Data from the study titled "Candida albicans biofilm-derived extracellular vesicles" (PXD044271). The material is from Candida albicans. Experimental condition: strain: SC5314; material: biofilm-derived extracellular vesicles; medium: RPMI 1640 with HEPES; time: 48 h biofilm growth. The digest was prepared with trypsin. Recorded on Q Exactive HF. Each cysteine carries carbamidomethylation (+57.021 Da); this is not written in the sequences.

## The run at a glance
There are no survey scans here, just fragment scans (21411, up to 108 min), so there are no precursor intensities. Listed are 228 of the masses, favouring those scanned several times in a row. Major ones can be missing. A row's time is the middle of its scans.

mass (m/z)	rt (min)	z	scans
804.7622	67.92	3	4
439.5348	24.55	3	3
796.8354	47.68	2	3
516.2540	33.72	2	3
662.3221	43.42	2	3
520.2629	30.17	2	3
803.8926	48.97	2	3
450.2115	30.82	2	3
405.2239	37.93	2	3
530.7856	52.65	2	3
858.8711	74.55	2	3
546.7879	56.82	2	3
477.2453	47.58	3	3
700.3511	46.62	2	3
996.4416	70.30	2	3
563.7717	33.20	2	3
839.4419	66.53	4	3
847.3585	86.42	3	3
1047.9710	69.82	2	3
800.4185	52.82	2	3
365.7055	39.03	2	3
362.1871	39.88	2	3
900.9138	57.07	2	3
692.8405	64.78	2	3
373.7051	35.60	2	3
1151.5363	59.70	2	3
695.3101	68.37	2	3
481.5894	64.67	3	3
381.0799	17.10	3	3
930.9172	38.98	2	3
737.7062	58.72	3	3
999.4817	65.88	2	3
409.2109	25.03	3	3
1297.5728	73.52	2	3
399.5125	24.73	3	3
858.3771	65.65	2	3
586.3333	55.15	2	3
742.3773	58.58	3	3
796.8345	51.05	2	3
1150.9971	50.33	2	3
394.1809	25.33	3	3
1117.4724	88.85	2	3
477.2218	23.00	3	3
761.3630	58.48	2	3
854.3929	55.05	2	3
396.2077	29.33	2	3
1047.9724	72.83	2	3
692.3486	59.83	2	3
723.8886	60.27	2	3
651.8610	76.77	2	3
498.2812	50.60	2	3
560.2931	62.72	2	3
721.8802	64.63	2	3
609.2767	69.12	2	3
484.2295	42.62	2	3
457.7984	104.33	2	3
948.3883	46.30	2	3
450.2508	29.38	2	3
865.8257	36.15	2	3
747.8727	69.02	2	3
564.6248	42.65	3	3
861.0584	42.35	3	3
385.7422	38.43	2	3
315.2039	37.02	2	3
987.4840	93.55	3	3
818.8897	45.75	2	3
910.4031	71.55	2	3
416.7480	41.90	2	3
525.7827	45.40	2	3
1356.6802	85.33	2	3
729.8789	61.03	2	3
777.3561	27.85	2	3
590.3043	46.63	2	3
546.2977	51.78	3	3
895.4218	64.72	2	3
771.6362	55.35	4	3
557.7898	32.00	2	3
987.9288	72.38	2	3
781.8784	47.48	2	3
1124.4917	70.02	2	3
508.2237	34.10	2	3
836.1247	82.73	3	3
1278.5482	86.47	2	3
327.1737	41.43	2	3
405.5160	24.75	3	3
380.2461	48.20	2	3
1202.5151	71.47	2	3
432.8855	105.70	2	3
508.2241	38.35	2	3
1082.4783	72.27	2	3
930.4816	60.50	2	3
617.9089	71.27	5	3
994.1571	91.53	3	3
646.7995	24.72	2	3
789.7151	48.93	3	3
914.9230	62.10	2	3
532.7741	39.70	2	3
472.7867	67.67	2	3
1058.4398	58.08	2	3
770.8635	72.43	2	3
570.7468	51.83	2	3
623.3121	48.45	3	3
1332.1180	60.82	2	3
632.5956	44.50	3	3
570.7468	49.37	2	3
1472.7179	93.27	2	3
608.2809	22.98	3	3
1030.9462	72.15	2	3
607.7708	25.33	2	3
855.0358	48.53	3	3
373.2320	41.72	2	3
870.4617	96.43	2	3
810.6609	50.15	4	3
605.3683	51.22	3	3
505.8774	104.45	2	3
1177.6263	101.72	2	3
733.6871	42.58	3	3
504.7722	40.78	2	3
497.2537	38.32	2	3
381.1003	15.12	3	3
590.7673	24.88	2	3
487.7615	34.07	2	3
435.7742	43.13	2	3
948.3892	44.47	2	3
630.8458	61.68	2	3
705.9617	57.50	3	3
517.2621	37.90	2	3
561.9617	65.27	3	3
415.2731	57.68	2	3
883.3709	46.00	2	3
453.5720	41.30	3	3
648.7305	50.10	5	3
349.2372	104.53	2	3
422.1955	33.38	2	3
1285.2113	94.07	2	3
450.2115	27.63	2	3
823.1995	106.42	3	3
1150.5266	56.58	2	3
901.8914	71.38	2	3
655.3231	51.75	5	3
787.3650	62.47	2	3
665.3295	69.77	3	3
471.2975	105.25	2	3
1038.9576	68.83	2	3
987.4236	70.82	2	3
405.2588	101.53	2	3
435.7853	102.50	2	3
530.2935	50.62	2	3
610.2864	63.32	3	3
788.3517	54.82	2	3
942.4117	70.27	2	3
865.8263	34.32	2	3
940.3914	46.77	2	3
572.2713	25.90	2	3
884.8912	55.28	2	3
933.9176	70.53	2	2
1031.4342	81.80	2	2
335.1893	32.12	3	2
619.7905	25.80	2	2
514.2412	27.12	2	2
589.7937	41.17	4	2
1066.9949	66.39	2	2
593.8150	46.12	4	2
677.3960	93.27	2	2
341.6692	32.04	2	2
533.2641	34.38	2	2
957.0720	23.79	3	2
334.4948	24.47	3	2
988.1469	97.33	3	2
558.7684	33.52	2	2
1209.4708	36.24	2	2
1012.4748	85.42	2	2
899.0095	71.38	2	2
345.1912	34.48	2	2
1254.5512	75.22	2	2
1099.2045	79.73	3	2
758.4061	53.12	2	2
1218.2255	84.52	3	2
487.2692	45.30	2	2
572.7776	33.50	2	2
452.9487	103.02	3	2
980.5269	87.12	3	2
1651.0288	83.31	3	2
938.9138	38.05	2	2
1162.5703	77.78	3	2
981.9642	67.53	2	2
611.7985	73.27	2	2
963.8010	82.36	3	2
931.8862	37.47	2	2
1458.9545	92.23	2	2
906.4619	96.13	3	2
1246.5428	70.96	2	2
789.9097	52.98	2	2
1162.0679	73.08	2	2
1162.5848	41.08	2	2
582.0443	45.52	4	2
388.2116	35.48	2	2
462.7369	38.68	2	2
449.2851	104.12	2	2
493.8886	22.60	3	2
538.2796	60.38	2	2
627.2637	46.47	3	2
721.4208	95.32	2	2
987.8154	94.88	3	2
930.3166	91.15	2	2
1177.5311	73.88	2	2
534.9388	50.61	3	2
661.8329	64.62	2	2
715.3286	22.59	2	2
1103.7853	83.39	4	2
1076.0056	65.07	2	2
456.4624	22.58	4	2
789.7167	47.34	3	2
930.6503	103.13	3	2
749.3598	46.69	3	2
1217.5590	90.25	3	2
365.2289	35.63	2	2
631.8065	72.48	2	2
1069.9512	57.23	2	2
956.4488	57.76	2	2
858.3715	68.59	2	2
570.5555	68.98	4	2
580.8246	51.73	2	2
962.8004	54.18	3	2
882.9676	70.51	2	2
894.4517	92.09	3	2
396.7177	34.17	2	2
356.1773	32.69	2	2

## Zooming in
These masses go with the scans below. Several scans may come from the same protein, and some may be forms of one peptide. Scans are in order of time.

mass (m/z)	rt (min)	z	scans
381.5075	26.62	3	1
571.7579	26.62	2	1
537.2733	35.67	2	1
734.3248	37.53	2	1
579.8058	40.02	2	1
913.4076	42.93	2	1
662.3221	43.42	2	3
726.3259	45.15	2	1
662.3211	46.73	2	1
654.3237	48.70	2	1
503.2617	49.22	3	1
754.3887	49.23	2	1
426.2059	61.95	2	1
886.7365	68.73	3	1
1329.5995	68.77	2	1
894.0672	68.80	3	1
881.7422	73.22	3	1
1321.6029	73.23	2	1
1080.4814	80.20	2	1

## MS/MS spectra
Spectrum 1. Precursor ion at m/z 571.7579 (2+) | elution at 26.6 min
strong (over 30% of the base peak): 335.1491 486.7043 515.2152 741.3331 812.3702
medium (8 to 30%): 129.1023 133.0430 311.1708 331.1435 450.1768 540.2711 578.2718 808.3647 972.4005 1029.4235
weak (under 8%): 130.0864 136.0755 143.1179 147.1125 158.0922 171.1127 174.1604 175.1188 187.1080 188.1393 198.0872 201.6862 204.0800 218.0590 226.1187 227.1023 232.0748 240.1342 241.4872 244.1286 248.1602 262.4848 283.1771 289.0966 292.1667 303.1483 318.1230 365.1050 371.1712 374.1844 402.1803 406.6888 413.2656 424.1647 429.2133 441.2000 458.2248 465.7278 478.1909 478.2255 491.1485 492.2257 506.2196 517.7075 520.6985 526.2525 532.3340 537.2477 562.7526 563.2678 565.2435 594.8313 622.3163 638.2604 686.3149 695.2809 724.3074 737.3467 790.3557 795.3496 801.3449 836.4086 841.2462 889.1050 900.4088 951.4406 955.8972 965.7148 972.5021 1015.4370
Explained peaks: 133.04 -> Imm-C(cam), 136.08 -> Imm-Y, 143.12 -> a2+, 158.09 -> y1-NH3+, 171.11 -> b2+, 175.12 -> y1+, 204.08 -> int(CA-CO), 218.06 -> int(GC), 232.07 -> int(CA), 289.10 -> int(GCA), 292.17 -> int(YK), 303.15 -> a3+, 318.12 -> y2-NH3+, 331.14 -> b3+, 335.15 -> y2+, 371.17 -> y5++, 374.18 -> a4+, 402.18 -> b4+, 406.69 -> y6++, 450.18 -> y3+, 478.19 -> y7-NH3++, 478.23 -> int(AYKD), 486.70 -> y7++, 515.22 -> y8++, 537.25 -> a5+, 562.75 -> precursor-H2O++, 565.24 -> b5+, 578.27 -> y4+, 724.31 -> y5-NH3+, 741.33 -> y5+, 790.36 -> b7-H2O+, 795.35 -> y6-NH3+, 808.36 -> b7+, 812.37 -> y6+, 972.40 -> y7+, 1029.42 -> y8+
Shortlist:
  LGCAYKDCR | 0.99
From: Secreted protein RBT4 (RBT4, Q5AB48) (or a close relative)
Another precursor seems to contribute: KDVDGAYM(ox)TK, 2+, precursor 572.27. Ions: 147.11 -> y1+, 244.13 -> b2+, 248.16 -> y2+, 458.22 -> b4+, 686.31 -> y6+, 801.34 -> y7+, 900.41 -> y8+, 1015.44 -> y9+

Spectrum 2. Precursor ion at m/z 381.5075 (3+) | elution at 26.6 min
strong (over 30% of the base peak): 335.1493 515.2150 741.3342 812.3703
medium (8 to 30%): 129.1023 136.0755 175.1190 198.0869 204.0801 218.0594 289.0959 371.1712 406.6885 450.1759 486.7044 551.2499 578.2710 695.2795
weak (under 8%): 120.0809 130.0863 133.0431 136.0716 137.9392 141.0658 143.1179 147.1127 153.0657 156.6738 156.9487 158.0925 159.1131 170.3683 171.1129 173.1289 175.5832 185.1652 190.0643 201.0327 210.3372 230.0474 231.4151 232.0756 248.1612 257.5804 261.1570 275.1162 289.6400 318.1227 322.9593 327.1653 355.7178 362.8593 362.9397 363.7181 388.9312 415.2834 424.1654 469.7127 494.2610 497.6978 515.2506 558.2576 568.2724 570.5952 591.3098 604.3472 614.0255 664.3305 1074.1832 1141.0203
Same neutral mass as scan 1, in a different charge state and at about the same time. The peaks in common include scan 1's y3+, y4+, y5+, y5++, y6+, y6++, y7++ and y8++.
Explained peaks: 133.04 -> Imm-C(cam), 136.08 -> Imm-Y, 143.12 -> a2+, 158.09 -> y1-NH3+, 171.11 -> b2+, 175.12 -> y1+, 190.06 -> int(GC-CO), 204.08 -> int(CA-CO), 218.06 -> int(GC), 232.08 -> int(CA), 289.10 -> int(GCA), 289.64 -> y4++, 318.12 -> y2-NH3+, 335.15 -> y2+, 371.17 -> y5++, 406.69 -> y6++, 450.18 -> y3+, 486.70 -> y7++, 515.22 -> y8++, 578.27 -> y4+, 741.33 -> y5+, 812.37 -> y6+
Shortlist:
  LGCAYKDCR | 0.99
From: Secreted protein RBT4 (RBT4, Q5AB48) (or a close relative)

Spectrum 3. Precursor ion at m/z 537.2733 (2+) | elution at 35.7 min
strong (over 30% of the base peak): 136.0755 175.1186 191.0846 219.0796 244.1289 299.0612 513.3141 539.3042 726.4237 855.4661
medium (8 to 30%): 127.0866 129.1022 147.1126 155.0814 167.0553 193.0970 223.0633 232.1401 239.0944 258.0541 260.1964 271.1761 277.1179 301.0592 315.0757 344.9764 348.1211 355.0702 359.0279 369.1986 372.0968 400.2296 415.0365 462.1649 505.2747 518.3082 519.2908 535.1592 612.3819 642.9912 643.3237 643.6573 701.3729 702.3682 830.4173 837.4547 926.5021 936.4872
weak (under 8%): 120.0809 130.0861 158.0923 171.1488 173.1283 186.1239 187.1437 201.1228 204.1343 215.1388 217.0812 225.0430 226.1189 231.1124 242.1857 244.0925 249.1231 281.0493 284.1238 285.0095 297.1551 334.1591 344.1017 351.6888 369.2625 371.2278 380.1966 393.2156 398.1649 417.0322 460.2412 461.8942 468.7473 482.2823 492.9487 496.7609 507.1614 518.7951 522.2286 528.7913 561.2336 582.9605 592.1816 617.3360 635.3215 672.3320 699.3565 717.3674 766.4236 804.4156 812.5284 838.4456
Explained peaks: 155.08 -> b2-CH4SO+, 191.08 -> a2+, 219.08 -> b2+, 226.12 -> y2-H2O+, 244.13 -> y2+, 284.12 -> b3-CH4SO+, 348.12 -> b3+, 369.26 -> int(VLR), 398.16 -> b4-CH4SO+, 400.23 -> y3+, 462.16 -> b4+, 505.27 -> precursor-CH4SO++, 513.31 -> y4+, 561.23 -> b5+, 612.38 -> y5+, 726.42 -> y6+, 766.42 -> b7-CH4SO+, 830.42 -> b7+, 837.45 -> y7-H2O+, 838.45 -> y7-NH3+, 855.47 -> y7+, 926.50 -> y8+
Shortlist:
  M(ox)AENVLRPQ | 0.99
From: Secreted protein RBT4 (RBT4, Q5AB48)

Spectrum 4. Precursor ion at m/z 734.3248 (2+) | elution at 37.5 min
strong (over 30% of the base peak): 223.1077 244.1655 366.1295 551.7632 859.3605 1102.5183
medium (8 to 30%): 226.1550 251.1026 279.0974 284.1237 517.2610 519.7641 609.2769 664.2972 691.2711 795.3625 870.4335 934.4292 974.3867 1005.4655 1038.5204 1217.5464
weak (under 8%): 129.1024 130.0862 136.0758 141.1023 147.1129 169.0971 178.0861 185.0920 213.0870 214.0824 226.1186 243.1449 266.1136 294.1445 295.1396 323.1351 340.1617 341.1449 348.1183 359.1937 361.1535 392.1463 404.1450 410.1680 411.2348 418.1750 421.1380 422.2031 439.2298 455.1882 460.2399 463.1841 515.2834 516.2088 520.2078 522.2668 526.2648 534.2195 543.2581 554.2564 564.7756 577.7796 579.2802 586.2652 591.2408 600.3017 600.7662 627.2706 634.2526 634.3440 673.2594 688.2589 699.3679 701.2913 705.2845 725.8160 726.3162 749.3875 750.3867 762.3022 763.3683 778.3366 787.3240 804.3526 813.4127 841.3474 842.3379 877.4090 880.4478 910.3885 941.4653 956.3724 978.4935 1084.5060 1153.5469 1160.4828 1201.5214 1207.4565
Explained peaks: 129.10 -> y1-H2O+, 130.09 -> y1-NH3+, 136.08 -> Imm-Y, 141.10 -> int(PA-CO), 147.11 -> y1+, 169.10 -> int(PA), 185.09 -> int(DP-CO), 213.09 -> int(DP), 223.11 -> a2+, 226.12 -> int(PAG), 226.16 -> y2-H2O+, 244.17 -> y2+, 251.10 -> b2+, 279.10 -> int(YD), 284.12 -> int(DPA), 340.16 -> int(PAGN), 341.14 -> int(DPAG), 348.12 -> b3-H2O+, 359.19 -> y3+, 361.15 -> int(NVM(ox)), 366.13 -> b3+, 418.18 -> int(GNVM(ox)), 421.14 -> int(M(ox)GTD), 439.23 -> int(PAGNV), 460.24 -> y4+, 463.18 -> b4+, 516.21 -> b5-H2O+, 517.26 -> y5+, 519.76 -> y11-CH4SO++, 534.22 -> b5+, 551.76 -> y11++, 586.27 -> int(PAGNVM(ox)), 591.24 -> b6+, 600.30 -> y6-CH4SO+, 600.77 -> y12-NH3++, 609.28 -> y12++, 664.30 -> y6+, 688.26 -> b7-NH3+, 699.37 -> y7-CH4SO+, 705.28 -> b7+, 725.82 -> precursor-NH3++, 726.32 -> precursor-NH3++ isotope, 763.37 -> y7+, 787.32 -> b8-NH3+, 804.35 -> b8+, 813.41 -> y8-CH4SO+, 870.43 -> y9-CH4SO+, 877.41 -> y8+, 934.43 -> y9+, 941.47 -> y10-CH4SO+, 1005.47 -> y10+, 1038.52 -> y11-CH4SO+, 1084.51 -> y11-H2O+, 1102.52 -> y11+, 1153.55 -> y12-CH4SO+, 1160.48 -> b12-CH4SO+, 1207.46 -> b12-NH3+, 1217.55 -> y12+
Shortlist:
  SYDPAGNVM(ox)GTDPK | 0.99
From: Secreted protein RBT4 (RBT4, Q5AB48)

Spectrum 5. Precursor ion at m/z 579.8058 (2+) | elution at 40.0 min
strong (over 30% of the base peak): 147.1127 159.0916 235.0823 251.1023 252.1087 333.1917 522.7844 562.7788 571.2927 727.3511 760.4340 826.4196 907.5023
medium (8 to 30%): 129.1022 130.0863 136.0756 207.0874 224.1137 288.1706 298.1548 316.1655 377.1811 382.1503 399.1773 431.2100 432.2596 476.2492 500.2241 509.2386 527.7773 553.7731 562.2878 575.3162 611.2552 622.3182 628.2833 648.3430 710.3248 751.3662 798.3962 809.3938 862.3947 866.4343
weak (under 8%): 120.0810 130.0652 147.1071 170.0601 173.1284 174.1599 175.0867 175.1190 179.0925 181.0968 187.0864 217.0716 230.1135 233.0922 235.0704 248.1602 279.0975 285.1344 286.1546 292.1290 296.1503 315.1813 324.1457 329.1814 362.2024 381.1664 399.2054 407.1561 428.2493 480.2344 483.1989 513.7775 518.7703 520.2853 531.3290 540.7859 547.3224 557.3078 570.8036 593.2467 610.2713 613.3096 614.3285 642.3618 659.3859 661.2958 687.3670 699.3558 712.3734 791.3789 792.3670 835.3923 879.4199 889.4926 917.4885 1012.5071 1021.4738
Explained peaks: 120.08 -> Imm-F, 129.10 -> y1-H2O+, 130.09 -> y1-NH3+, 147.11 -> y1+, 159.09 -> Imm-W, 224.11 -> a2+, 230.11 -> int(TQ), 235.08 -> b2-NH3+, 252.11 -> b2+, 285.13 -> int(HF), 286.15 -> int(VW), 315.18 -> y2-H2O+, 316.17 -> y2-NH3+, 329.18 -> int(TQV), 333.19 -> y2+, 377.18 -> int(FTQ), 381.17 -> b3-H2O+, 382.15 -> b3-NH3+, 399.18 -> b3+, 428.25 -> int(TQVV), 432.26 -> y3+, 476.25 -> int(FTQV), 483.20 -> b4-NH3+, 500.22 -> b4+, 513.78 -> y8-H2O++, 522.78 -> y8++, 531.33 -> y4+, 570.80 -> precursor-H2O++, 571.29 -> precursor-NH3++, 610.27 -> b5-H2O+, 611.26 -> b5-NH3+, 628.28 -> b5+, 642.36 -> y5-NH3+, 659.39 -> y5+, 699.36 -> a6+, 710.32 -> b6-NH3+, 727.35 -> b6+, 760.43 -> y6+, 809.39 -> b7-NH3+, 826.42 -> b7+, 889.49 -> y7-H2O+, 907.50 -> y7+, 1012.51 -> b8+
Shortlist:
  NHFTQVVWK | 0.99
From: Secreted protein RBT4 (RBT4, Q5AB48) (or a close relative)

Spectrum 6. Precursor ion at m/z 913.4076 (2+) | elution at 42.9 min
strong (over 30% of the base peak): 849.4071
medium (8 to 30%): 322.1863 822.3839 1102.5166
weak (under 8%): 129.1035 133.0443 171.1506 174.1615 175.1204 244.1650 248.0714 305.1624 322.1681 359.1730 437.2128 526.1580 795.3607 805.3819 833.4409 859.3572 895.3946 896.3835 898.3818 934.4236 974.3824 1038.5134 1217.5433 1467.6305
Relative to scan 4, the neutral mass is about 358.17 Da heavier. Recurring here: that scan's y2+, y9+, y11+ and y12+.
Explained peaks: 129.10 -> y1-H2O+, 133.04 -> Imm-C(cam), 171.15 -> a2+, 244.17 -> y2+, 359.17 -> b3+, 934.42 -> y9+, 1038.51 -> y11-CH4SO+, 1102.52 -> y11+, 1217.54 -> y12+, 1467.63 -> b14+
Shortlist:
  VVCSYDPAGNVM(ox)GTDPK | 0.90
From: Secreted protein RBT4 (RBT4, Q5AB48)

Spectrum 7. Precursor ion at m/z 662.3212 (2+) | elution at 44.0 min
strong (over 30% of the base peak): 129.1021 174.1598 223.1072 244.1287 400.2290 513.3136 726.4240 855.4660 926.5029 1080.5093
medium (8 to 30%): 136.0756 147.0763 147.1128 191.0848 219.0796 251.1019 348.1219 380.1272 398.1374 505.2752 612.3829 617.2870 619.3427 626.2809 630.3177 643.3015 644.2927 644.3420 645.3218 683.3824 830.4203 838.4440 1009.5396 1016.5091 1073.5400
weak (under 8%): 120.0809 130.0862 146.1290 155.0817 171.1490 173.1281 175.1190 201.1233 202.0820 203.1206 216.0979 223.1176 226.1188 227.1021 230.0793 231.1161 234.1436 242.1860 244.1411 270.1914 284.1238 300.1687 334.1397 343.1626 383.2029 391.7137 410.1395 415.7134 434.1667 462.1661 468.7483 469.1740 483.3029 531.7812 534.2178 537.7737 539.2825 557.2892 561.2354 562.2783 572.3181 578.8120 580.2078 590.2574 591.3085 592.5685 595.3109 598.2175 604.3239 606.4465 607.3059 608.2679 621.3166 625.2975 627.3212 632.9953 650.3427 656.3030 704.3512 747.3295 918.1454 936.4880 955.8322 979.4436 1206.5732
Against scan 3, the neutral mass is about 250.10 Da heavier. Shared peaks include scan 3's y2+, y3+, y4+, y5+, y6+, y7+ and y8+. Shifted by that mass: scan 3's b2+ to 469.17 (b4+ here), b3+ to 598.22 (b5+ here), b7+ to 1080.51 (b9+ here).
Explained peaks: 136.08 -> Imm-Y, 147.08 -> y1+, 191.08 -> int(M(ox)A-CO), 219.08 -> int(M(ox)A), 223.11 -> a2+, 226.12 -> y2-H2O+, 227.10 -> y2-NH3+, 244.13 -> y2+, 251.10 -> b2+, 270.19 -> int(LR), 334.14 -> b3-CH4SO+, 343.16 -> int(ENV), 348.12 -> int(M(ox)AE), 380.13 -> b3-H2O+, 383.20 -> y3-NH3+, 398.14 -> b3+, 400.23 -> y3+, 462.17 -> int(M(ox)AEN), 469.17 -> b4+, 483.30 -> int(NVLR), 513.31 -> y4+, 534.22 -> b5-CH4SO+, 580.21 -> b5-H2O+, 598.22 -> b5+, 612.38 -> y5+, 630.32 -> precursor-CH4SO++, 726.42 -> y6+, 747.33 -> b7-CH4SO+, 838.44 -> y7-NH3+, 855.47 -> y7+, 926.50 -> y8+, 1009.54 -> y9-CH4SO+, 1016.51 -> b9-CH4SO+, 1073.54 -> y9+, 1080.51 -> b9+
Shortlist:
  SYM(ox)AENVLRPQ | 0.99
From: Secreted protein RBT4 (RBT4, Q5AB48)

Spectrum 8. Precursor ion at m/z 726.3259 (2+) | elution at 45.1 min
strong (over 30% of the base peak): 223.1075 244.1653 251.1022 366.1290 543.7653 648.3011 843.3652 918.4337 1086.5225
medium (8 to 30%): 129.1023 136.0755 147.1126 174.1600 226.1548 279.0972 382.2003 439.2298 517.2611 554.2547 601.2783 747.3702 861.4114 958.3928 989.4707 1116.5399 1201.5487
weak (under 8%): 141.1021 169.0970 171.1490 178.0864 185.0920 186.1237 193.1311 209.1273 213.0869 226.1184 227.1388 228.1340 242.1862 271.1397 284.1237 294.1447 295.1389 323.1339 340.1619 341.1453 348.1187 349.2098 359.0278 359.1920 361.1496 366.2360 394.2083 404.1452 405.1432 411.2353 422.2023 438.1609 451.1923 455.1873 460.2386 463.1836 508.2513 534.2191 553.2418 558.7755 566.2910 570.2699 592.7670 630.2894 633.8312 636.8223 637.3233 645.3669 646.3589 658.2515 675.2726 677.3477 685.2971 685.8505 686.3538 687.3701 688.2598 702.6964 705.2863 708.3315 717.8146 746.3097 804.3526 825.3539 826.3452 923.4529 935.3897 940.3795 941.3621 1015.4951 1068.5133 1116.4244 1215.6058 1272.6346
Relative to scan 4, this peptide measures about 16.00 Da lighter. The peaks in common include that scan's b5+, b7+, b8+, y1+, y2+, y3+, y4+ and y5+. Shifted by that mass: scan 4's y6+ to 648.30, y7+ to 747.37, y8+ to 861.41, y9+ to 918.43, y10+ to 989.47.
Explained peaks: 129.10 -> y1-H2O+, 136.08 -> Imm-Y, 141.10 -> int(PA-CO), 147.11 -> y1+, 169.10 -> int(PA), 185.09 -> int(DP-CO), 213.09 -> int(DP), 223.11 -> a2+, 226.12 -> int(PAG), 226.15 -> y2-H2O+, 227.14 -> y2-NH3+, 244.17 -> y2+, 251.10 -> b2+, 271.14 -> int(GNV), 279.10 -> int(YD), 284.12 -> int(DPA), 340.16 -> int(PAGN), 341.15 -> int(DPAG), 348.12 -> b3-H2O+, 359.19 -> y3+, 366.13 -> b3+, 405.14 -> int(MGTD), 422.20 -> y8-H2O++, 439.23 -> int(PAGNV), 460.24 -> y4+, 463.18 -> b4+, 517.26 -> y5+, 534.22 -> b5+, 543.77 -> y11++, 570.27 -> int(PAGNVM), 592.77 -> y12-NH3++, 601.28 -> y12++, 630.29 -> y6-H2O+, 648.30 -> y6+, 688.26 -> b7-NH3+, 705.29 -> b7+, 717.81 -> precursor-NH3++, 747.37 -> y7+, 804.35 -> b8+, 861.41 -> y8+, 918.43 -> y9+, 935.39 -> b9+, 989.47 -> y10+, 1068.51 -> y11-H2O+, 1086.52 -> y11+, 1201.55 -> y12+
Shortlist:
  SYDPAGNVMGTDPK | 0.99
From: Secreted protein RBT4 (RBT4, Q5AB48)

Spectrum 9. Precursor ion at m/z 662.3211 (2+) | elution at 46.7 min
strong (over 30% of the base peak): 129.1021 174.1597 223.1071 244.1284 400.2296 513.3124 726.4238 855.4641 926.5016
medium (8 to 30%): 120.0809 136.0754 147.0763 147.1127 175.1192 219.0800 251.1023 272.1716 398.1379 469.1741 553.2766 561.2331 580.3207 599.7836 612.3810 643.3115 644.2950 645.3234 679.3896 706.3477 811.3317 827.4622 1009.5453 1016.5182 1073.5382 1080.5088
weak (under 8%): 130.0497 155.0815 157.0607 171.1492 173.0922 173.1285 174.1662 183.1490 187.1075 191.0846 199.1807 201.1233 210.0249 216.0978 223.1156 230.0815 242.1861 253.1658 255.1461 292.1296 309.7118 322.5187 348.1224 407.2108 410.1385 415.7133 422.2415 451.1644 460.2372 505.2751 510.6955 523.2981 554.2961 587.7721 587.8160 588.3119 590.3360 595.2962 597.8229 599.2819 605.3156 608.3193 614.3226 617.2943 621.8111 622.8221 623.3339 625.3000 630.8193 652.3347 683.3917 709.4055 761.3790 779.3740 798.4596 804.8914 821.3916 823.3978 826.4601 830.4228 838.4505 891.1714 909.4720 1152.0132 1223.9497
The same precursor as scan 7, but 3 min later. Recurring here: that scan's y2+, y3+, y4+, y5+, y6+, y7+, y8+ and y9+.
Explained peaks: 130.05 -> y1-NH3+, 136.08 -> Imm-Y, 147.08 -> y1+, 191.08 -> int(M(ox)A-CO), 219.08 -> int(M(ox)A), 223.11 -> a2+, 244.13 -> y2+, 251.10 -> b2+, 348.12 -> int(M(ox)AE), 398.14 -> b3+, 400.23 -> y3+, 451.16 -> b4-H2O+, 469.17 -> b4+, 513.31 -> y4+, 612.38 -> y5+, 726.42 -> y6+, 811.33 -> b7+, 855.46 -> y7+, 909.47 -> y8-NH3+, 926.50 -> y8+, 1009.55 -> y9-CH4SO+, 1016.52 -> b9-CH4SO+, 1073.54 -> y9+, 1080.51 -> b9+
Shortlist:
  SYM(ox)AENVLRPQ | 0.99
From: Secreted protein RBT4 (RBT4, Q5AB48)

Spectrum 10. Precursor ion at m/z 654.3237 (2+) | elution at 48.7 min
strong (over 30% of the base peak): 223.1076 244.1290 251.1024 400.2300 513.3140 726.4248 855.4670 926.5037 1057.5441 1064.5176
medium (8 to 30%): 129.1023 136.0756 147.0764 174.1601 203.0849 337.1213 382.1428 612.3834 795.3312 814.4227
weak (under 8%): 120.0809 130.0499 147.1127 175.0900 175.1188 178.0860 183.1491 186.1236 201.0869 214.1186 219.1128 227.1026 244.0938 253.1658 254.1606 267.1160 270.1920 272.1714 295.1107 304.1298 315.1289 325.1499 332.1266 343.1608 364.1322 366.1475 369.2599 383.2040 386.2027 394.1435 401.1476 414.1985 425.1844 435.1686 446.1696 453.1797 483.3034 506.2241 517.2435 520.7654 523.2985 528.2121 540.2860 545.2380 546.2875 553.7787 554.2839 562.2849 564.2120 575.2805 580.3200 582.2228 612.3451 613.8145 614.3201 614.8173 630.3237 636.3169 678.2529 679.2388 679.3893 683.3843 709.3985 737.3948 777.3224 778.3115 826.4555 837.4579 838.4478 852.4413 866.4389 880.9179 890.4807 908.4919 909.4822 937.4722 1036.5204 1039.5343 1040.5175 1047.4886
Relative to scan 9, the neutral mass is about 15.99 Da lighter. The peaks in common include that scan's y1+, y2+, y3+, y4+, y5+, y6+, y7+ and y8+. Shifted by that mass: scan 9's b3+ to 382.14, b4+ to 453.18, b7+ to 795.33, b9+ to 1064.52, y9+ to 1057.54.
Explained peaks: 130.05 -> y1-NH3+, 136.08 -> Imm-Y, 147.08 -> y1+, 175.09 -> int(MA-CO), 186.12 -> int(NV-CO), 201.09 -> int(AE), 203.08 -> int(MA), 214.12 -> int(NV), 223.11 -> a2+, 227.10 -> y2-NH3+, 244.09 -> int(EN), 244.13 -> y2+, 251.10 -> b2+, 254.16 -> int(RP), 267.12 -> int(YM-CO), 270.19 -> int(LR), 295.11 -> int(YM), 315.13 -> int(AEN), 325.15 -> int(ENV-H2O), 332.13 -> int(MAE), 343.16 -> int(ENV), 364.13 -> b3-H2O+, 366.15 -> int(YMA), 369.26 -> int(VLR), 382.14 -> b3+, 383.20 -> y3-NH3+, 400.23 -> y3+, 414.20 -> int(AENV), 425.18 -> a4+, 435.17 -> b4-H2O+, 446.17 -> int(MAEN), 453.18 -> b4+, 483.30 -> int(NVLR), 513.31 -> y4+, 520.77 -> y9-NH3++, 564.21 -> b5-H2O+, 582.22 -> b5+, 612.38 -> y5+, 678.25 -> b6-H2O+, 679.24 -> b6-NH3+, 709.40 -> y6-NH3+, 726.42 -> y6+, 777.32 -> b7-H2O+, 778.31 -> b7-NH3+, 795.33 -> b7+, 837.46 -> y7-H2O+, 838.45 -> y7-NH3+, 855.47 -> y7+, 908.49 -> y8-H2O+, 909.48 -> y8-NH3+, 926.50 -> y8+, 1036.52 -> a9+, 1039.53 -> y9-H2O+, 1040.52 -> y9-NH3+, 1047.49 -> b9-NH3+, 1057.54 -> y9+, 1064.52 -> b9+
Shortlist:
  SYMAENVLRPQ | 0.99
From: Secreted protein RBT4 (RBT4, Q5AB48)

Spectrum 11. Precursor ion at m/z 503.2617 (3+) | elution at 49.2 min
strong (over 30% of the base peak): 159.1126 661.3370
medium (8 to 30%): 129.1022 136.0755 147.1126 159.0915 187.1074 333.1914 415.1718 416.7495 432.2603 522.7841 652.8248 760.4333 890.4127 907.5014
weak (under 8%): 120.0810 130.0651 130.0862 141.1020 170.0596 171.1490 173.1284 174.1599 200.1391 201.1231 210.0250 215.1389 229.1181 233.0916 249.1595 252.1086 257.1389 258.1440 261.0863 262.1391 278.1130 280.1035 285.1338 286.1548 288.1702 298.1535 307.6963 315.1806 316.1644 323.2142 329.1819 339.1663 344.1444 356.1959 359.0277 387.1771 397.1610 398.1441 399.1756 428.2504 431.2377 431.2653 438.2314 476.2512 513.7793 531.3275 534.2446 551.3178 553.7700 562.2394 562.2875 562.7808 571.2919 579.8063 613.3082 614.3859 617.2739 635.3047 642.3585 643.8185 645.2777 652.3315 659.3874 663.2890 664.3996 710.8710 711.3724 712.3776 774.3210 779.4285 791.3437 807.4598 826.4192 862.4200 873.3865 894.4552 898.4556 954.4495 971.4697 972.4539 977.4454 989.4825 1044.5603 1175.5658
Relative to scan 5, this peptide measures about 349.17 Da heavier. Recurring here: that scan's y1+, y2+, y3+, y4+, y5+, y6+, y7+ and y8++. Moved by the same mass: scan 5's b5+ to 977.45 (b8+ here).
Explained peaks: 120.08 -> Imm-F, 129.10 -> y1-H2O+, 130.09 -> y1-NH3+, 136.08 -> Imm-Y, 147.11 -> y1+, 159.09 -> Imm-W, 159.11 -> a2+, 187.11 -> b2+, 252.11 -> int(NH), 257.14 -> int(HF-CO), 278.11 -> int(YN), 285.13 -> int(HF), 286.15 -> int(VW), 315.18 -> y2-H2O+, 316.16 -> y2-NH3+, 329.18 -> int(TQV), 333.19 -> y2+, 399.18 -> int(NHF), 415.17 -> int(YNH), 428.25 -> int(TQVV), 432.26 -> y3+, 476.25 -> int(FTQV), 513.78 -> y8-H2O++, 522.78 -> y8++, 531.33 -> y4+, 562.24 -> int(YNHF), 571.29 -> y9-NH3++, 579.81 -> y9++, 642.36 -> y5-NH3+, 652.33 -> y10-H2O++, 652.82 -> y10-NH3++, 659.39 -> y5+, 661.34 -> y10++, 710.87 -> y11++, 711.37 -> y11++ isotope, 760.43 -> y6+, 907.50 -> y7+, 977.45 -> b8+, 1044.56 -> y8+
Shortlist:
  SVYNHFTQVVWK | 0.99
From: Secreted protein RBT4 (RBT4, Q5AB48)

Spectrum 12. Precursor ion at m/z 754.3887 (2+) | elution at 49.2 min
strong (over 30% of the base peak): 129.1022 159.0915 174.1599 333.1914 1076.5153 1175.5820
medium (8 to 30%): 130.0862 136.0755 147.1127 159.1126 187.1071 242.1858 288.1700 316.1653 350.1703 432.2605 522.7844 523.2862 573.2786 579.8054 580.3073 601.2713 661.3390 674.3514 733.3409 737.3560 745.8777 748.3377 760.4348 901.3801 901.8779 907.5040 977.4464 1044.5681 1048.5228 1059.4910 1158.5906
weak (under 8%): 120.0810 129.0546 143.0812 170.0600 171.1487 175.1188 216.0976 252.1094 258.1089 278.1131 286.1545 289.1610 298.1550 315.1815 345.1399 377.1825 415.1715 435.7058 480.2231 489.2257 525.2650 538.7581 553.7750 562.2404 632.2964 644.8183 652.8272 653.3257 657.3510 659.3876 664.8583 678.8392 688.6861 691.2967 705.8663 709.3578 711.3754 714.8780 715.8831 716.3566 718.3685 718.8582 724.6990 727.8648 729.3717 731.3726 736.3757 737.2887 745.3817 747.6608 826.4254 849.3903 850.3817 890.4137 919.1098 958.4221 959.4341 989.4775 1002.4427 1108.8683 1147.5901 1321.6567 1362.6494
The same neutral mass as scan 11, in a different charge state and at about the same time. Shared peaks include that scan's y3+, y5+, y6+, y7+, y8+, y8++, y9++ and y10++.
Explained peaks: 120.08 -> Imm-F, 129.10 -> y1-H2O+, 130.09 -> y1-NH3+, 136.08 -> Imm-Y, 147.11 -> y1+, 159.09 -> Imm-W, 159.11 -> a2+, 187.11 -> b2+, 252.11 -> int(NH), 278.11 -> int(YN), 286.15 -> int(VW), 315.18 -> y2-H2O+, 316.17 -> y2-NH3+, 333.19 -> y2+, 350.17 -> b3+, 377.18 -> int(VYN), 415.17 -> int(YNH), 432.26 -> y3+, 480.22 -> b8-H2O++, 489.23 -> b8++, 522.78 -> y8++, 523.29 -> y8++ isotope, 538.76 -> b9++, 562.24 -> int(YNHF), 573.28 -> a5+, 579.81 -> y9++, 580.31 -> y9++ isotope, 601.27 -> b5+, 652.83 -> y10-NH3++, 653.33 -> y10-NH3++ isotope, 659.39 -> y5+, 661.34 -> y10++, 745.38 -> precursor-H2O++, 745.88 -> precursor-NH3++, 748.34 -> b6+, 760.43 -> y6+, 849.39 -> b7+, 907.50 -> y7+, 959.43 -> b8-H2O+, 977.45 -> b8+, 1044.57 -> y8+, 1048.52 -> a9+, 1059.49 -> b9-NH3+, 1076.52 -> b9+, 1147.59 -> a10+, 1175.58 -> b10+, 1321.66 -> y10+
Shortlist:
  SVYNHFTQVVWK | 0.99
From: Secreted protein RBT4 (RBT4, Q5AB48)

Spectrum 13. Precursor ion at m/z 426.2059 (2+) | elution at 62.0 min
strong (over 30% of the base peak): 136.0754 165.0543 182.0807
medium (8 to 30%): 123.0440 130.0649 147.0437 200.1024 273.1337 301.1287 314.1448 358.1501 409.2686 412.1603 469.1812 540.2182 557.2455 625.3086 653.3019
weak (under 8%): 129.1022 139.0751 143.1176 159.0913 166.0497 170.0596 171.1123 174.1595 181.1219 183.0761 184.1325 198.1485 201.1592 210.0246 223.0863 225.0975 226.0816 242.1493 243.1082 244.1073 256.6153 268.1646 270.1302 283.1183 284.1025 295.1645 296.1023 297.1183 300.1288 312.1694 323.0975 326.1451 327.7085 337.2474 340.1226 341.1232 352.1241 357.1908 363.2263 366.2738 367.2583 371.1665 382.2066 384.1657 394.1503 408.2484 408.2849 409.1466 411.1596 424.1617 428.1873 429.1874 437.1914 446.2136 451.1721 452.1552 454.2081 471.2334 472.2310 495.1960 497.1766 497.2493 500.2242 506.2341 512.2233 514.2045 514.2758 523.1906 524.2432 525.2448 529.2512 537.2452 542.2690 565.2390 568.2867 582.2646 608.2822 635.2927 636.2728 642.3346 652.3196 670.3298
Explained peaks: 136.08 -> Imm-Y, 159.09 -> Imm-W, 182.08 -> y1+, 183.08 -> b2-NH3+, 200.10 -> b2+, 295.16 -> y2+, 297.12 -> b3-NH3+, 314.14 -> b3+, 357.19 -> int(WGL), 358.15 -> int(NWG), 429.19 -> int(QNW), 471.23 -> int(NWGL), 472.23 -> a4+, 500.22 -> b4+, 529.25 -> a5+, 540.22 -> b5-NH3+, 557.25 -> b5+, 642.33 -> a6+, 653.30 -> b6-NH3+, 670.33 -> b6+
Shortlist:
  AQNWGLY | 0.90
From: Secreted protein RBT4 (RBT4, Q5AB48)

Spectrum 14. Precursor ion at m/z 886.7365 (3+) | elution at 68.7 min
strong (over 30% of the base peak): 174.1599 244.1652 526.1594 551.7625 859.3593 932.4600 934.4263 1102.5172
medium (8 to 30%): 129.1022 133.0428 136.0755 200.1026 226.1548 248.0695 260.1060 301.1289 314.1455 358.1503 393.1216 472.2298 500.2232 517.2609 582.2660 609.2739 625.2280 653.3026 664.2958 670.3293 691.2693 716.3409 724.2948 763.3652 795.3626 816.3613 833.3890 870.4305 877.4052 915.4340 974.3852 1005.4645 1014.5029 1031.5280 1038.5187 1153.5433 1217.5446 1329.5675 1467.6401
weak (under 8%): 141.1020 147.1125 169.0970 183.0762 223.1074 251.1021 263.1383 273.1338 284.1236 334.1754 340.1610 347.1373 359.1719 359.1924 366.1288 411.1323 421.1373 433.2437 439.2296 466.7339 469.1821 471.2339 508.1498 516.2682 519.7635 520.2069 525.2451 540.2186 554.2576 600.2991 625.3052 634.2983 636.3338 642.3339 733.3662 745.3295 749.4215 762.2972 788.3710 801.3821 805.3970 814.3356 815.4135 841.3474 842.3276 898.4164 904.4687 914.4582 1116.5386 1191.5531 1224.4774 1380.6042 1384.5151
Compared with scan 6, the neutral mass is about 832.39 Da heavier. Shared peaks include that scan's y2+, y9+, y11+ and y12+. Shifted by that mass: scan 6's b3+ to 1191.55 (b10+ here).
Explained peaks: 129.10 -> y1-H2O+, 133.04 -> Imm-C(cam), 136.08 -> Imm-Y, 141.10 -> int(PA-CO), 147.11 -> y1+, 169.10 -> int(PA), 183.08 -> b2-NH3+, 200.10 -> b2+, 223.11 -> int(SY-CO), 226.15 -> y2-H2O+, 244.17 -> y2+, 248.07 -> int(CS), 251.10 -> int(SY), 260.11 -> int(VC), 263.14 -> int(YV), 273.13 -> int(NW-CO), 284.12 -> int(DPA), 301.13 -> int(NW), 314.15 -> b3+, 334.18 -> int(GLY), 340.16 -> int(PAGN), 347.14 -> int(VCS), 358.15 -> int(NWG), 359.17 -> int(VVC), 359.19 -> y3+, 366.13 -> int(SYD), 393.12 -> int(CSY-H2O), 411.13 -> int(CSY), 421.14 -> int(M(ox)GTD), 433.24 -> int(GLYV), 439.23 -> int(PAGNV), 471.23 -> int(NWGL), 472.23 -> a4+, 500.22 -> b4+, 517.26 -> y5+, 519.76 -> y11-CH4SO++, 526.16 -> int(CSYD), 540.22 -> b5-NH3+, 551.76 -> y11++, 600.30 -> y6-CH4SO+, 609.27 -> y12++, 642.33 -> a6+, 653.30 -> b6-NH3+, 664.30 -> y6+, 670.33 -> b6+, 763.37 -> y7+, 805.40 -> a7+, 814.34 -> y15++, 816.36 -> b7-NH3+, 833.39 -> b7+, 870.43 -> y9-CH4SO+, 877.41 -> y8+, 904.47 -> a8+, 914.46 -> b8-H2O+, 915.43 -> b8-NH3+, 932.46 -> b8+, 934.43 -> y9+, 1005.46 -> y10+, 1014.50 -> b9-NH3+, 1031.53 -> b9+, 1038.52 -> y11-CH4SO+, 1102.52 -> y11+, 1153.54 -> y12-CH4SO+, 1191.55 -> b10+, 1217.54 -> y12+, 1380.60 -> y13+, 1467.64 -> y14+
Shortlist:
  AQNWGLYVVCSYDPAGNVM(ox)GTDPK | 0.99
From: Secreted protein RBT4 (RBT4, Q5AB48)

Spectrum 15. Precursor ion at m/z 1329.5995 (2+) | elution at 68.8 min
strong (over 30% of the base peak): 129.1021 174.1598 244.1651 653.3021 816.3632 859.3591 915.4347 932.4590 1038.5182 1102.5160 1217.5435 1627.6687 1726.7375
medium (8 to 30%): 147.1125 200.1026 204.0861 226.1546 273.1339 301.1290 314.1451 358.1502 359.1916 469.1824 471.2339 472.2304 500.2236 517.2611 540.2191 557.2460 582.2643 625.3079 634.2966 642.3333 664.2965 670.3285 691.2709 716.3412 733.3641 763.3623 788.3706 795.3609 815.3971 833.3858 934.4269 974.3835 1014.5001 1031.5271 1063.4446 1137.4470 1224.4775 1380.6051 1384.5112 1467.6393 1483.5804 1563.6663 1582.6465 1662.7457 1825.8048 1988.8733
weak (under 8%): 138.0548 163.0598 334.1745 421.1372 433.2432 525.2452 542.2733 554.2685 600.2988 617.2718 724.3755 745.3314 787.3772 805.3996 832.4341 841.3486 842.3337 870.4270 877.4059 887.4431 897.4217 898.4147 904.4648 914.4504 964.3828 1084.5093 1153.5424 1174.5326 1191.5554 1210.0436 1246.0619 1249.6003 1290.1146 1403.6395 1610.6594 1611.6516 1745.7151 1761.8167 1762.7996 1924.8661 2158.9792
The same neutral mass as scan 14, at another charge and at about the same time. Recurring here: that scan's y6+, y7+, y8+, y9+, y11+, y12+, y13+ and y14+.
Explained peaks: 129.10 -> y1-H2O+, 147.11 -> y1+, 200.10 -> b2+, 226.15 -> y2-H2O+, 244.17 -> y2+, 273.13 -> int(NW-CO), 301.13 -> int(NW), 314.15 -> b3+, 334.17 -> int(GLY), 358.15 -> int(NWG), 359.19 -> y3+, 421.14 -> int(M(ox)GTD), 433.24 -> int(GLYV), 471.23 -> int(NWGL), 472.23 -> a4+, 500.22 -> b4+, 517.26 -> y5+, 540.22 -> b5-NH3+, 557.25 -> b5+, 600.30 -> y6-CH4SO+, 642.33 -> a6+, 653.30 -> b6-NH3+, 664.30 -> y6+, 670.33 -> b6+, 763.36 -> y7+, 805.40 -> a7+, 816.36 -> b7-NH3+, 833.39 -> b7+, 870.43 -> y9-CH4SO+, 877.41 -> y8+, 904.46 -> a8+, 914.45 -> b8-H2O+, 915.43 -> b8-NH3+, 932.46 -> b8+, 934.43 -> y9+, 1014.50 -> b9-NH3+, 1031.53 -> b9+, 1038.52 -> y11-CH4SO+, 1084.51 -> y11-H2O+, 1102.52 -> y11+, 1153.54 -> y12-CH4SO+, 1174.53 -> b10-NH3+, 1191.56 -> b10+, 1217.54 -> y12+, 1380.61 -> y13+, 1403.64 -> y14-CH4SO+, 1467.64 -> y14+, 1563.67 -> y15-CH4SO+, 1627.67 -> y15+, 1662.75 -> y16-CH4SO+, 1726.74 -> y16+, 1761.82 -> y17-CH4SO+, 1825.80 -> y17+, 1924.87 -> y18-CH4SO+, 1988.87 -> y18+, 2158.98 -> y20+
Shortlist:
  AQNWGLYVVCSYDPAGNVM(ox)GTDPK | 0.99
From: Secreted protein RBT4 (RBT4, Q5AB48)

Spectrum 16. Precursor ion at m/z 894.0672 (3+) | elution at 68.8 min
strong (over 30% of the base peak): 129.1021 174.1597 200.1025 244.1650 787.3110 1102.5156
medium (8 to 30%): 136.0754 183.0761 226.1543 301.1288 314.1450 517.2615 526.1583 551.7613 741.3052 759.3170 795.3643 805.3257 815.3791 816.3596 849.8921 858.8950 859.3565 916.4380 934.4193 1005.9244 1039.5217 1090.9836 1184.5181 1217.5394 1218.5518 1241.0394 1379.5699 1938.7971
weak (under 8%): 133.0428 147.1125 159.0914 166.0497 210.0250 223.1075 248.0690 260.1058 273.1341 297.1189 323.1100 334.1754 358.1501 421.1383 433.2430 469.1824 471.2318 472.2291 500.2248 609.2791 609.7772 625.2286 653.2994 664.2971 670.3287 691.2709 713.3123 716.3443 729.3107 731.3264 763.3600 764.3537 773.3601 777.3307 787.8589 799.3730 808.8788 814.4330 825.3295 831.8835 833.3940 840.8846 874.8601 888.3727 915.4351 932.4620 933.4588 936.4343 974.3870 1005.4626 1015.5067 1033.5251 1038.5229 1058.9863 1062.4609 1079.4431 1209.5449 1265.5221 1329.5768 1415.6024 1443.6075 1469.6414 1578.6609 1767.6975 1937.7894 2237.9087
Explained peaks: none made
Shortlist: not identified

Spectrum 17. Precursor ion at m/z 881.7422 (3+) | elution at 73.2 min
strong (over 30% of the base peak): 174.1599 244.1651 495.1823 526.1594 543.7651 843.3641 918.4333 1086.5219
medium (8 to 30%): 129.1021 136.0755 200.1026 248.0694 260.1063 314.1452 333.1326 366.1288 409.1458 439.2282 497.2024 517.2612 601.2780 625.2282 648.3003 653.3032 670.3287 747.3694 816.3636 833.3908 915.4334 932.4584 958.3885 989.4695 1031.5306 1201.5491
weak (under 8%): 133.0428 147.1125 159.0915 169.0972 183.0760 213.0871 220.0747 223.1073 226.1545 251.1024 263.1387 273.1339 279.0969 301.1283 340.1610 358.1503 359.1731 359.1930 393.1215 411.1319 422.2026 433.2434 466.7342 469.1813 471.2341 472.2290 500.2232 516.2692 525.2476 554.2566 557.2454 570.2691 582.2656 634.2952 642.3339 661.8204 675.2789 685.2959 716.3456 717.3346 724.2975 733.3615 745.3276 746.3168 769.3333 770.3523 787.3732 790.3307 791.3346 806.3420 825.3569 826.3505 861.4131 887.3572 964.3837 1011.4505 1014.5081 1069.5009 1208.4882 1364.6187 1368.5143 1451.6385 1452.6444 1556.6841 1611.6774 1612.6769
Explained peaks: 129.10 -> y1-H2O+, 133.04 -> Imm-C(cam), 136.08 -> Imm-Y, 147.11 -> y1+, 159.09 -> Imm-W, 169.10 -> int(PA), 183.08 -> b2-NH3+, 200.10 -> b2+, 213.09 -> int(DP), 220.07 -> int(CS-CO), 223.11 -> int(SY-CO), 226.15 -> y2-H2O+, 244.17 -> y2+, 248.07 -> int(CS), 251.10 -> int(SY), 260.11 -> int(VC), 263.14 -> int(YV), 273.13 -> int(NW-CO), 279.10 -> int(YD), 301.13 -> int(NW), 314.15 -> b3+, 340.16 -> int(PAGN), 358.15 -> int(NWG), 359.17 -> int(VVC), 359.19 -> y3+, 366.13 -> int(SYD), 393.12 -> int(CSY-H2O), 411.13 -> int(CSY), 422.20 -> y8-H2O++, 433.24 -> int(GLYV), 439.23 -> int(PAGNV), 471.23 -> int(NWGL), 472.23 -> a4+, 500.22 -> b4+, 517.26 -> y5+, 526.16 -> int(CSYD), 543.77 -> y11++, 557.25 -> b5+, 570.27 -> int(PAGNVM), 601.28 -> y12++, 642.33 -> a6+, 648.30 -> y6+, 653.30 -> b6-NH3+, 670.33 -> b6+, 747.37 -> y7+, 806.34 -> y15++, 816.36 -> b7-NH3+, 833.39 -> b7+, 861.41 -> y8+, 915.43 -> b8-NH3+, 918.43 -> y9+, 932.46 -> b8+, 989.47 -> y10+, 1014.51 -> b9-NH3+, 1031.53 -> b9+, 1069.50 -> y11-NH3+, 1086.52 -> y11+, 1201.55 -> y12+, 1364.62 -> y13+, 1451.64 -> y14+, 1452.64 -> y14+ isotope, 1556.68 -> b13+, 1611.68 -> y15+, 1612.68 -> y15+ isotope
Shortlist:
  AQNWGLYVVCSYDPAGNVMGTDPK at M+1 | 0.99
From: Secreted protein RBT4 (RBT4, Q5AB48)

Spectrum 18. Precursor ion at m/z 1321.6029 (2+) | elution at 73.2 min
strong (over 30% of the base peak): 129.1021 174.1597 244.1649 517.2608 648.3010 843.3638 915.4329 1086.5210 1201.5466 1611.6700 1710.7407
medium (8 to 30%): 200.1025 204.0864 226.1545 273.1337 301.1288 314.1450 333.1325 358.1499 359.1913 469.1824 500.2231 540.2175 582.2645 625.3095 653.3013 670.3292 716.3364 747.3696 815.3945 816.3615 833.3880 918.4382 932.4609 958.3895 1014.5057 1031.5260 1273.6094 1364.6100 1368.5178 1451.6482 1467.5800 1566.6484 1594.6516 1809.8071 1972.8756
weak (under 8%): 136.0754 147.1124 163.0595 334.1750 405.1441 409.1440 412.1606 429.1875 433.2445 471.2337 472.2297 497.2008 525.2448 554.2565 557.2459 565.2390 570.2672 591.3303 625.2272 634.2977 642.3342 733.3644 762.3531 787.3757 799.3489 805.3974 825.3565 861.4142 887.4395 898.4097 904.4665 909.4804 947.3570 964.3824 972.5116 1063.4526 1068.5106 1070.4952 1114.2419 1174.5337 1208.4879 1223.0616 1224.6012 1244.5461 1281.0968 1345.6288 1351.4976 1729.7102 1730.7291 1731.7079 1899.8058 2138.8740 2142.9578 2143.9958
Relative to scan 15, this peptide measures about 15.99 Da lighter. The peaks in common include scan 15's b6+, b7+, b8+, b9+, y1+, y2+, y3+ and y5+. Moved by the same mass: that scan's y6+ to 648.30, y7+ to 747.37, y8+ to 861.41, y9+ to 918.44, y11+ to 1086.52.
Explained peaks: 129.10 -> y1-H2O+, 136.08 -> Imm-Y, 147.11 -> y1+, 200.10 -> b2+, 226.15 -> y2-H2O+, 244.16 -> y2+, 273.13 -> int(NW-CO), 301.13 -> int(NW), 314.15 -> b3+, 334.18 -> int(GLY), 358.15 -> int(NWG), 359.19 -> y3+, 405.14 -> int(MGTD), 429.19 -> int(QNW), 433.24 -> int(GLYV), 471.23 -> int(NWGL), 472.23 -> a4+, 500.22 -> b4+, 517.26 -> y5+, 540.22 -> b5-NH3+, 557.25 -> b5+, 570.27 -> int(PAGNVM), 642.33 -> a6+, 648.30 -> y6+, 653.30 -> b6-NH3+, 670.33 -> b6+, 747.37 -> y7+, 805.40 -> a7+, 816.36 -> b7-NH3+, 833.39 -> b7+, 861.41 -> y8+, 904.47 -> a8+, 915.43 -> b8-NH3+, 918.44 -> y9+, 932.46 -> b8+, 1014.51 -> b9-NH3+, 1031.53 -> b9+, 1068.51 -> y11-H2O+, 1086.52 -> y11+, 1174.53 -> b10-NH3+, 1201.55 -> y12+, 1364.61 -> y13+, 1451.65 -> y14+, 1594.65 -> y15-NH3+, 1611.67 -> y15+, 1710.74 -> y16+, 1809.81 -> y17+, 1972.88 -> y18+
Shortlist:
  AQNWGLYVVCSYDPAGNVMGTDPK | 0.99
From: Secreted protein RBT4 (RBT4, Q5AB48)

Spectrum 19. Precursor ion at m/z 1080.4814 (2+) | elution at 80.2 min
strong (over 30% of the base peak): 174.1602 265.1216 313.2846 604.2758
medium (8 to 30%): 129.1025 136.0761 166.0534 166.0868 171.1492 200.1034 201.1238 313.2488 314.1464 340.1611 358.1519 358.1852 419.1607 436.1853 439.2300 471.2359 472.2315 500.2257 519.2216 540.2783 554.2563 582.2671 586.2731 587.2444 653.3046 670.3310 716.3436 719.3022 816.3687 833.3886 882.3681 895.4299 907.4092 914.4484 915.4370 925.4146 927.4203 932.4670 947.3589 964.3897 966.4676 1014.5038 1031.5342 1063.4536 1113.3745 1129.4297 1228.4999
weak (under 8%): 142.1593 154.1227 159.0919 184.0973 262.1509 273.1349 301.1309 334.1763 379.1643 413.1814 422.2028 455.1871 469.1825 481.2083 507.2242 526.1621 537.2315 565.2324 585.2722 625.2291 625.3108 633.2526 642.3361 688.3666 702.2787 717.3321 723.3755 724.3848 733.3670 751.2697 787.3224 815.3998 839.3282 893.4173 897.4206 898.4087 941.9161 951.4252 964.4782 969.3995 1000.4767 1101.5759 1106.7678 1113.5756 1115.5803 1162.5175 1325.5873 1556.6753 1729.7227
Compared with scan 15, this peptide measures about 498.24 Da lighter. The peaks in common include scan 15's b2+, b3+, b4+, b6+, b7+, b8+ and b9+. Shifted by that mass: scan 15's y7+ to 265.12 (y2+ here), y8+ to 379.16 (y3+ here), y9+ to 436.19 (y4+ here), y11+ to 604.28 (y6+ here), y12+ to 719.30 (y7+ here).
Explained peaks: 136.08 -> Imm-Y, 159.09 -> Imm-W, 166.05 -> y1+, 200.10 -> b2+, 201.12 -> y2-CH4SO+, 265.12 -> y2+, 273.13 -> int(NW-CO), 301.13 -> int(NW), 314.15 -> b3+, 334.18 -> int(GLY), 340.16 -> int(PAGN), 358.15 -> int(NWG), 379.16 -> y3+, 419.16 -> y4-NH3+, 436.19 -> y4+, 439.23 -> int(PAGNV), 471.24 -> int(NWGL), 472.23 -> a4+, 500.23 -> b4+, 507.22 -> y5+, 526.16 -> int(CSYD), 540.28 -> y6-CH4SO+, 587.24 -> y6-NH3+, 604.28 -> y6+, 642.34 -> a6+, 653.30 -> b6-NH3+, 670.33 -> b6+, 702.28 -> y7-NH3+, 719.30 -> y7+, 816.37 -> b7-NH3+, 833.39 -> b7+, 882.37 -> y8+, 914.45 -> b8-H2O+, 915.44 -> b8-NH3+, 932.47 -> b8+, 969.40 -> y9+, 1014.50 -> b9-NH3+, 1031.53 -> b9+, 1129.43 -> y10+, 1228.50 -> y11+, 1556.68 -> b13+
Shortlist:
  AQNWGLYVVCSYDPAGNVM(ox) | 0.99
From: Secreted protein RBT4 (RBT4, Q5AB48)

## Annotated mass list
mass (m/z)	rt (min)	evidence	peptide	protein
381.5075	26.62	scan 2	LGCAYKDCR	RBT4 (or a close relative)
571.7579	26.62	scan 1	LGCAYKDCR	RBT4 (or a close relative)
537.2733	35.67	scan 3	M(ox)AENVLRPQ	RBT4
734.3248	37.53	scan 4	SYDPAGNVM(ox)GTDPK	RBT4
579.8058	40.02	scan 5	NHFTQVVWK	RBT4 (or a close relative)
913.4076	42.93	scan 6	VVCSYDPAGNVM(ox)GTDPK	RBT4
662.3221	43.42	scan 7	SYM(ox)AENVLRPQ	RBT4
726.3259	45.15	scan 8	SYDPAGNVMGTDPK	RBT4
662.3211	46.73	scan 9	SYM(ox)AENVLRPQ	RBT4
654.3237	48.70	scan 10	SYMAENVLRPQ	RBT4
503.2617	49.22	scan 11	SVYNHFTQVVWK	RBT4
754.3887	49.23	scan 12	SVYNHFTQVVWK	RBT4
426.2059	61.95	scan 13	AQNWGLY	RBT4
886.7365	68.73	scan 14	AQNWGLYVVCSYDPAGNVM(ox)GTDPK	RBT4
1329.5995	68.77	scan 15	AQNWGLYVVCSYDPAGNVM(ox)GTDPK	RBT4
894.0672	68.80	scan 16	not assigned	-
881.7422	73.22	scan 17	AQNWGLYVVCSYDPAGNVMGTDPK at M+1	RBT4
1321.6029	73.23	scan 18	AQNWGLYVVCSYDPAGNVMGTDPK	RBT4
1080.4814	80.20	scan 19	AQNWGLYVVCSYDPAGNVM(ox)	RBT4

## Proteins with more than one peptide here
- Scans 1, 2, 3, 4, 5, 6, 7, 8, 9, 10, 11, 12, 13, 14, 15, 17, 18 and 19: 10 peptides of Secreted protein RBT4 (RBT4, Q5AB48). These scans cover residues 296-307, 312-344 and 348-358 of its 358 residues. 2 of the peptides could also come from a close relative.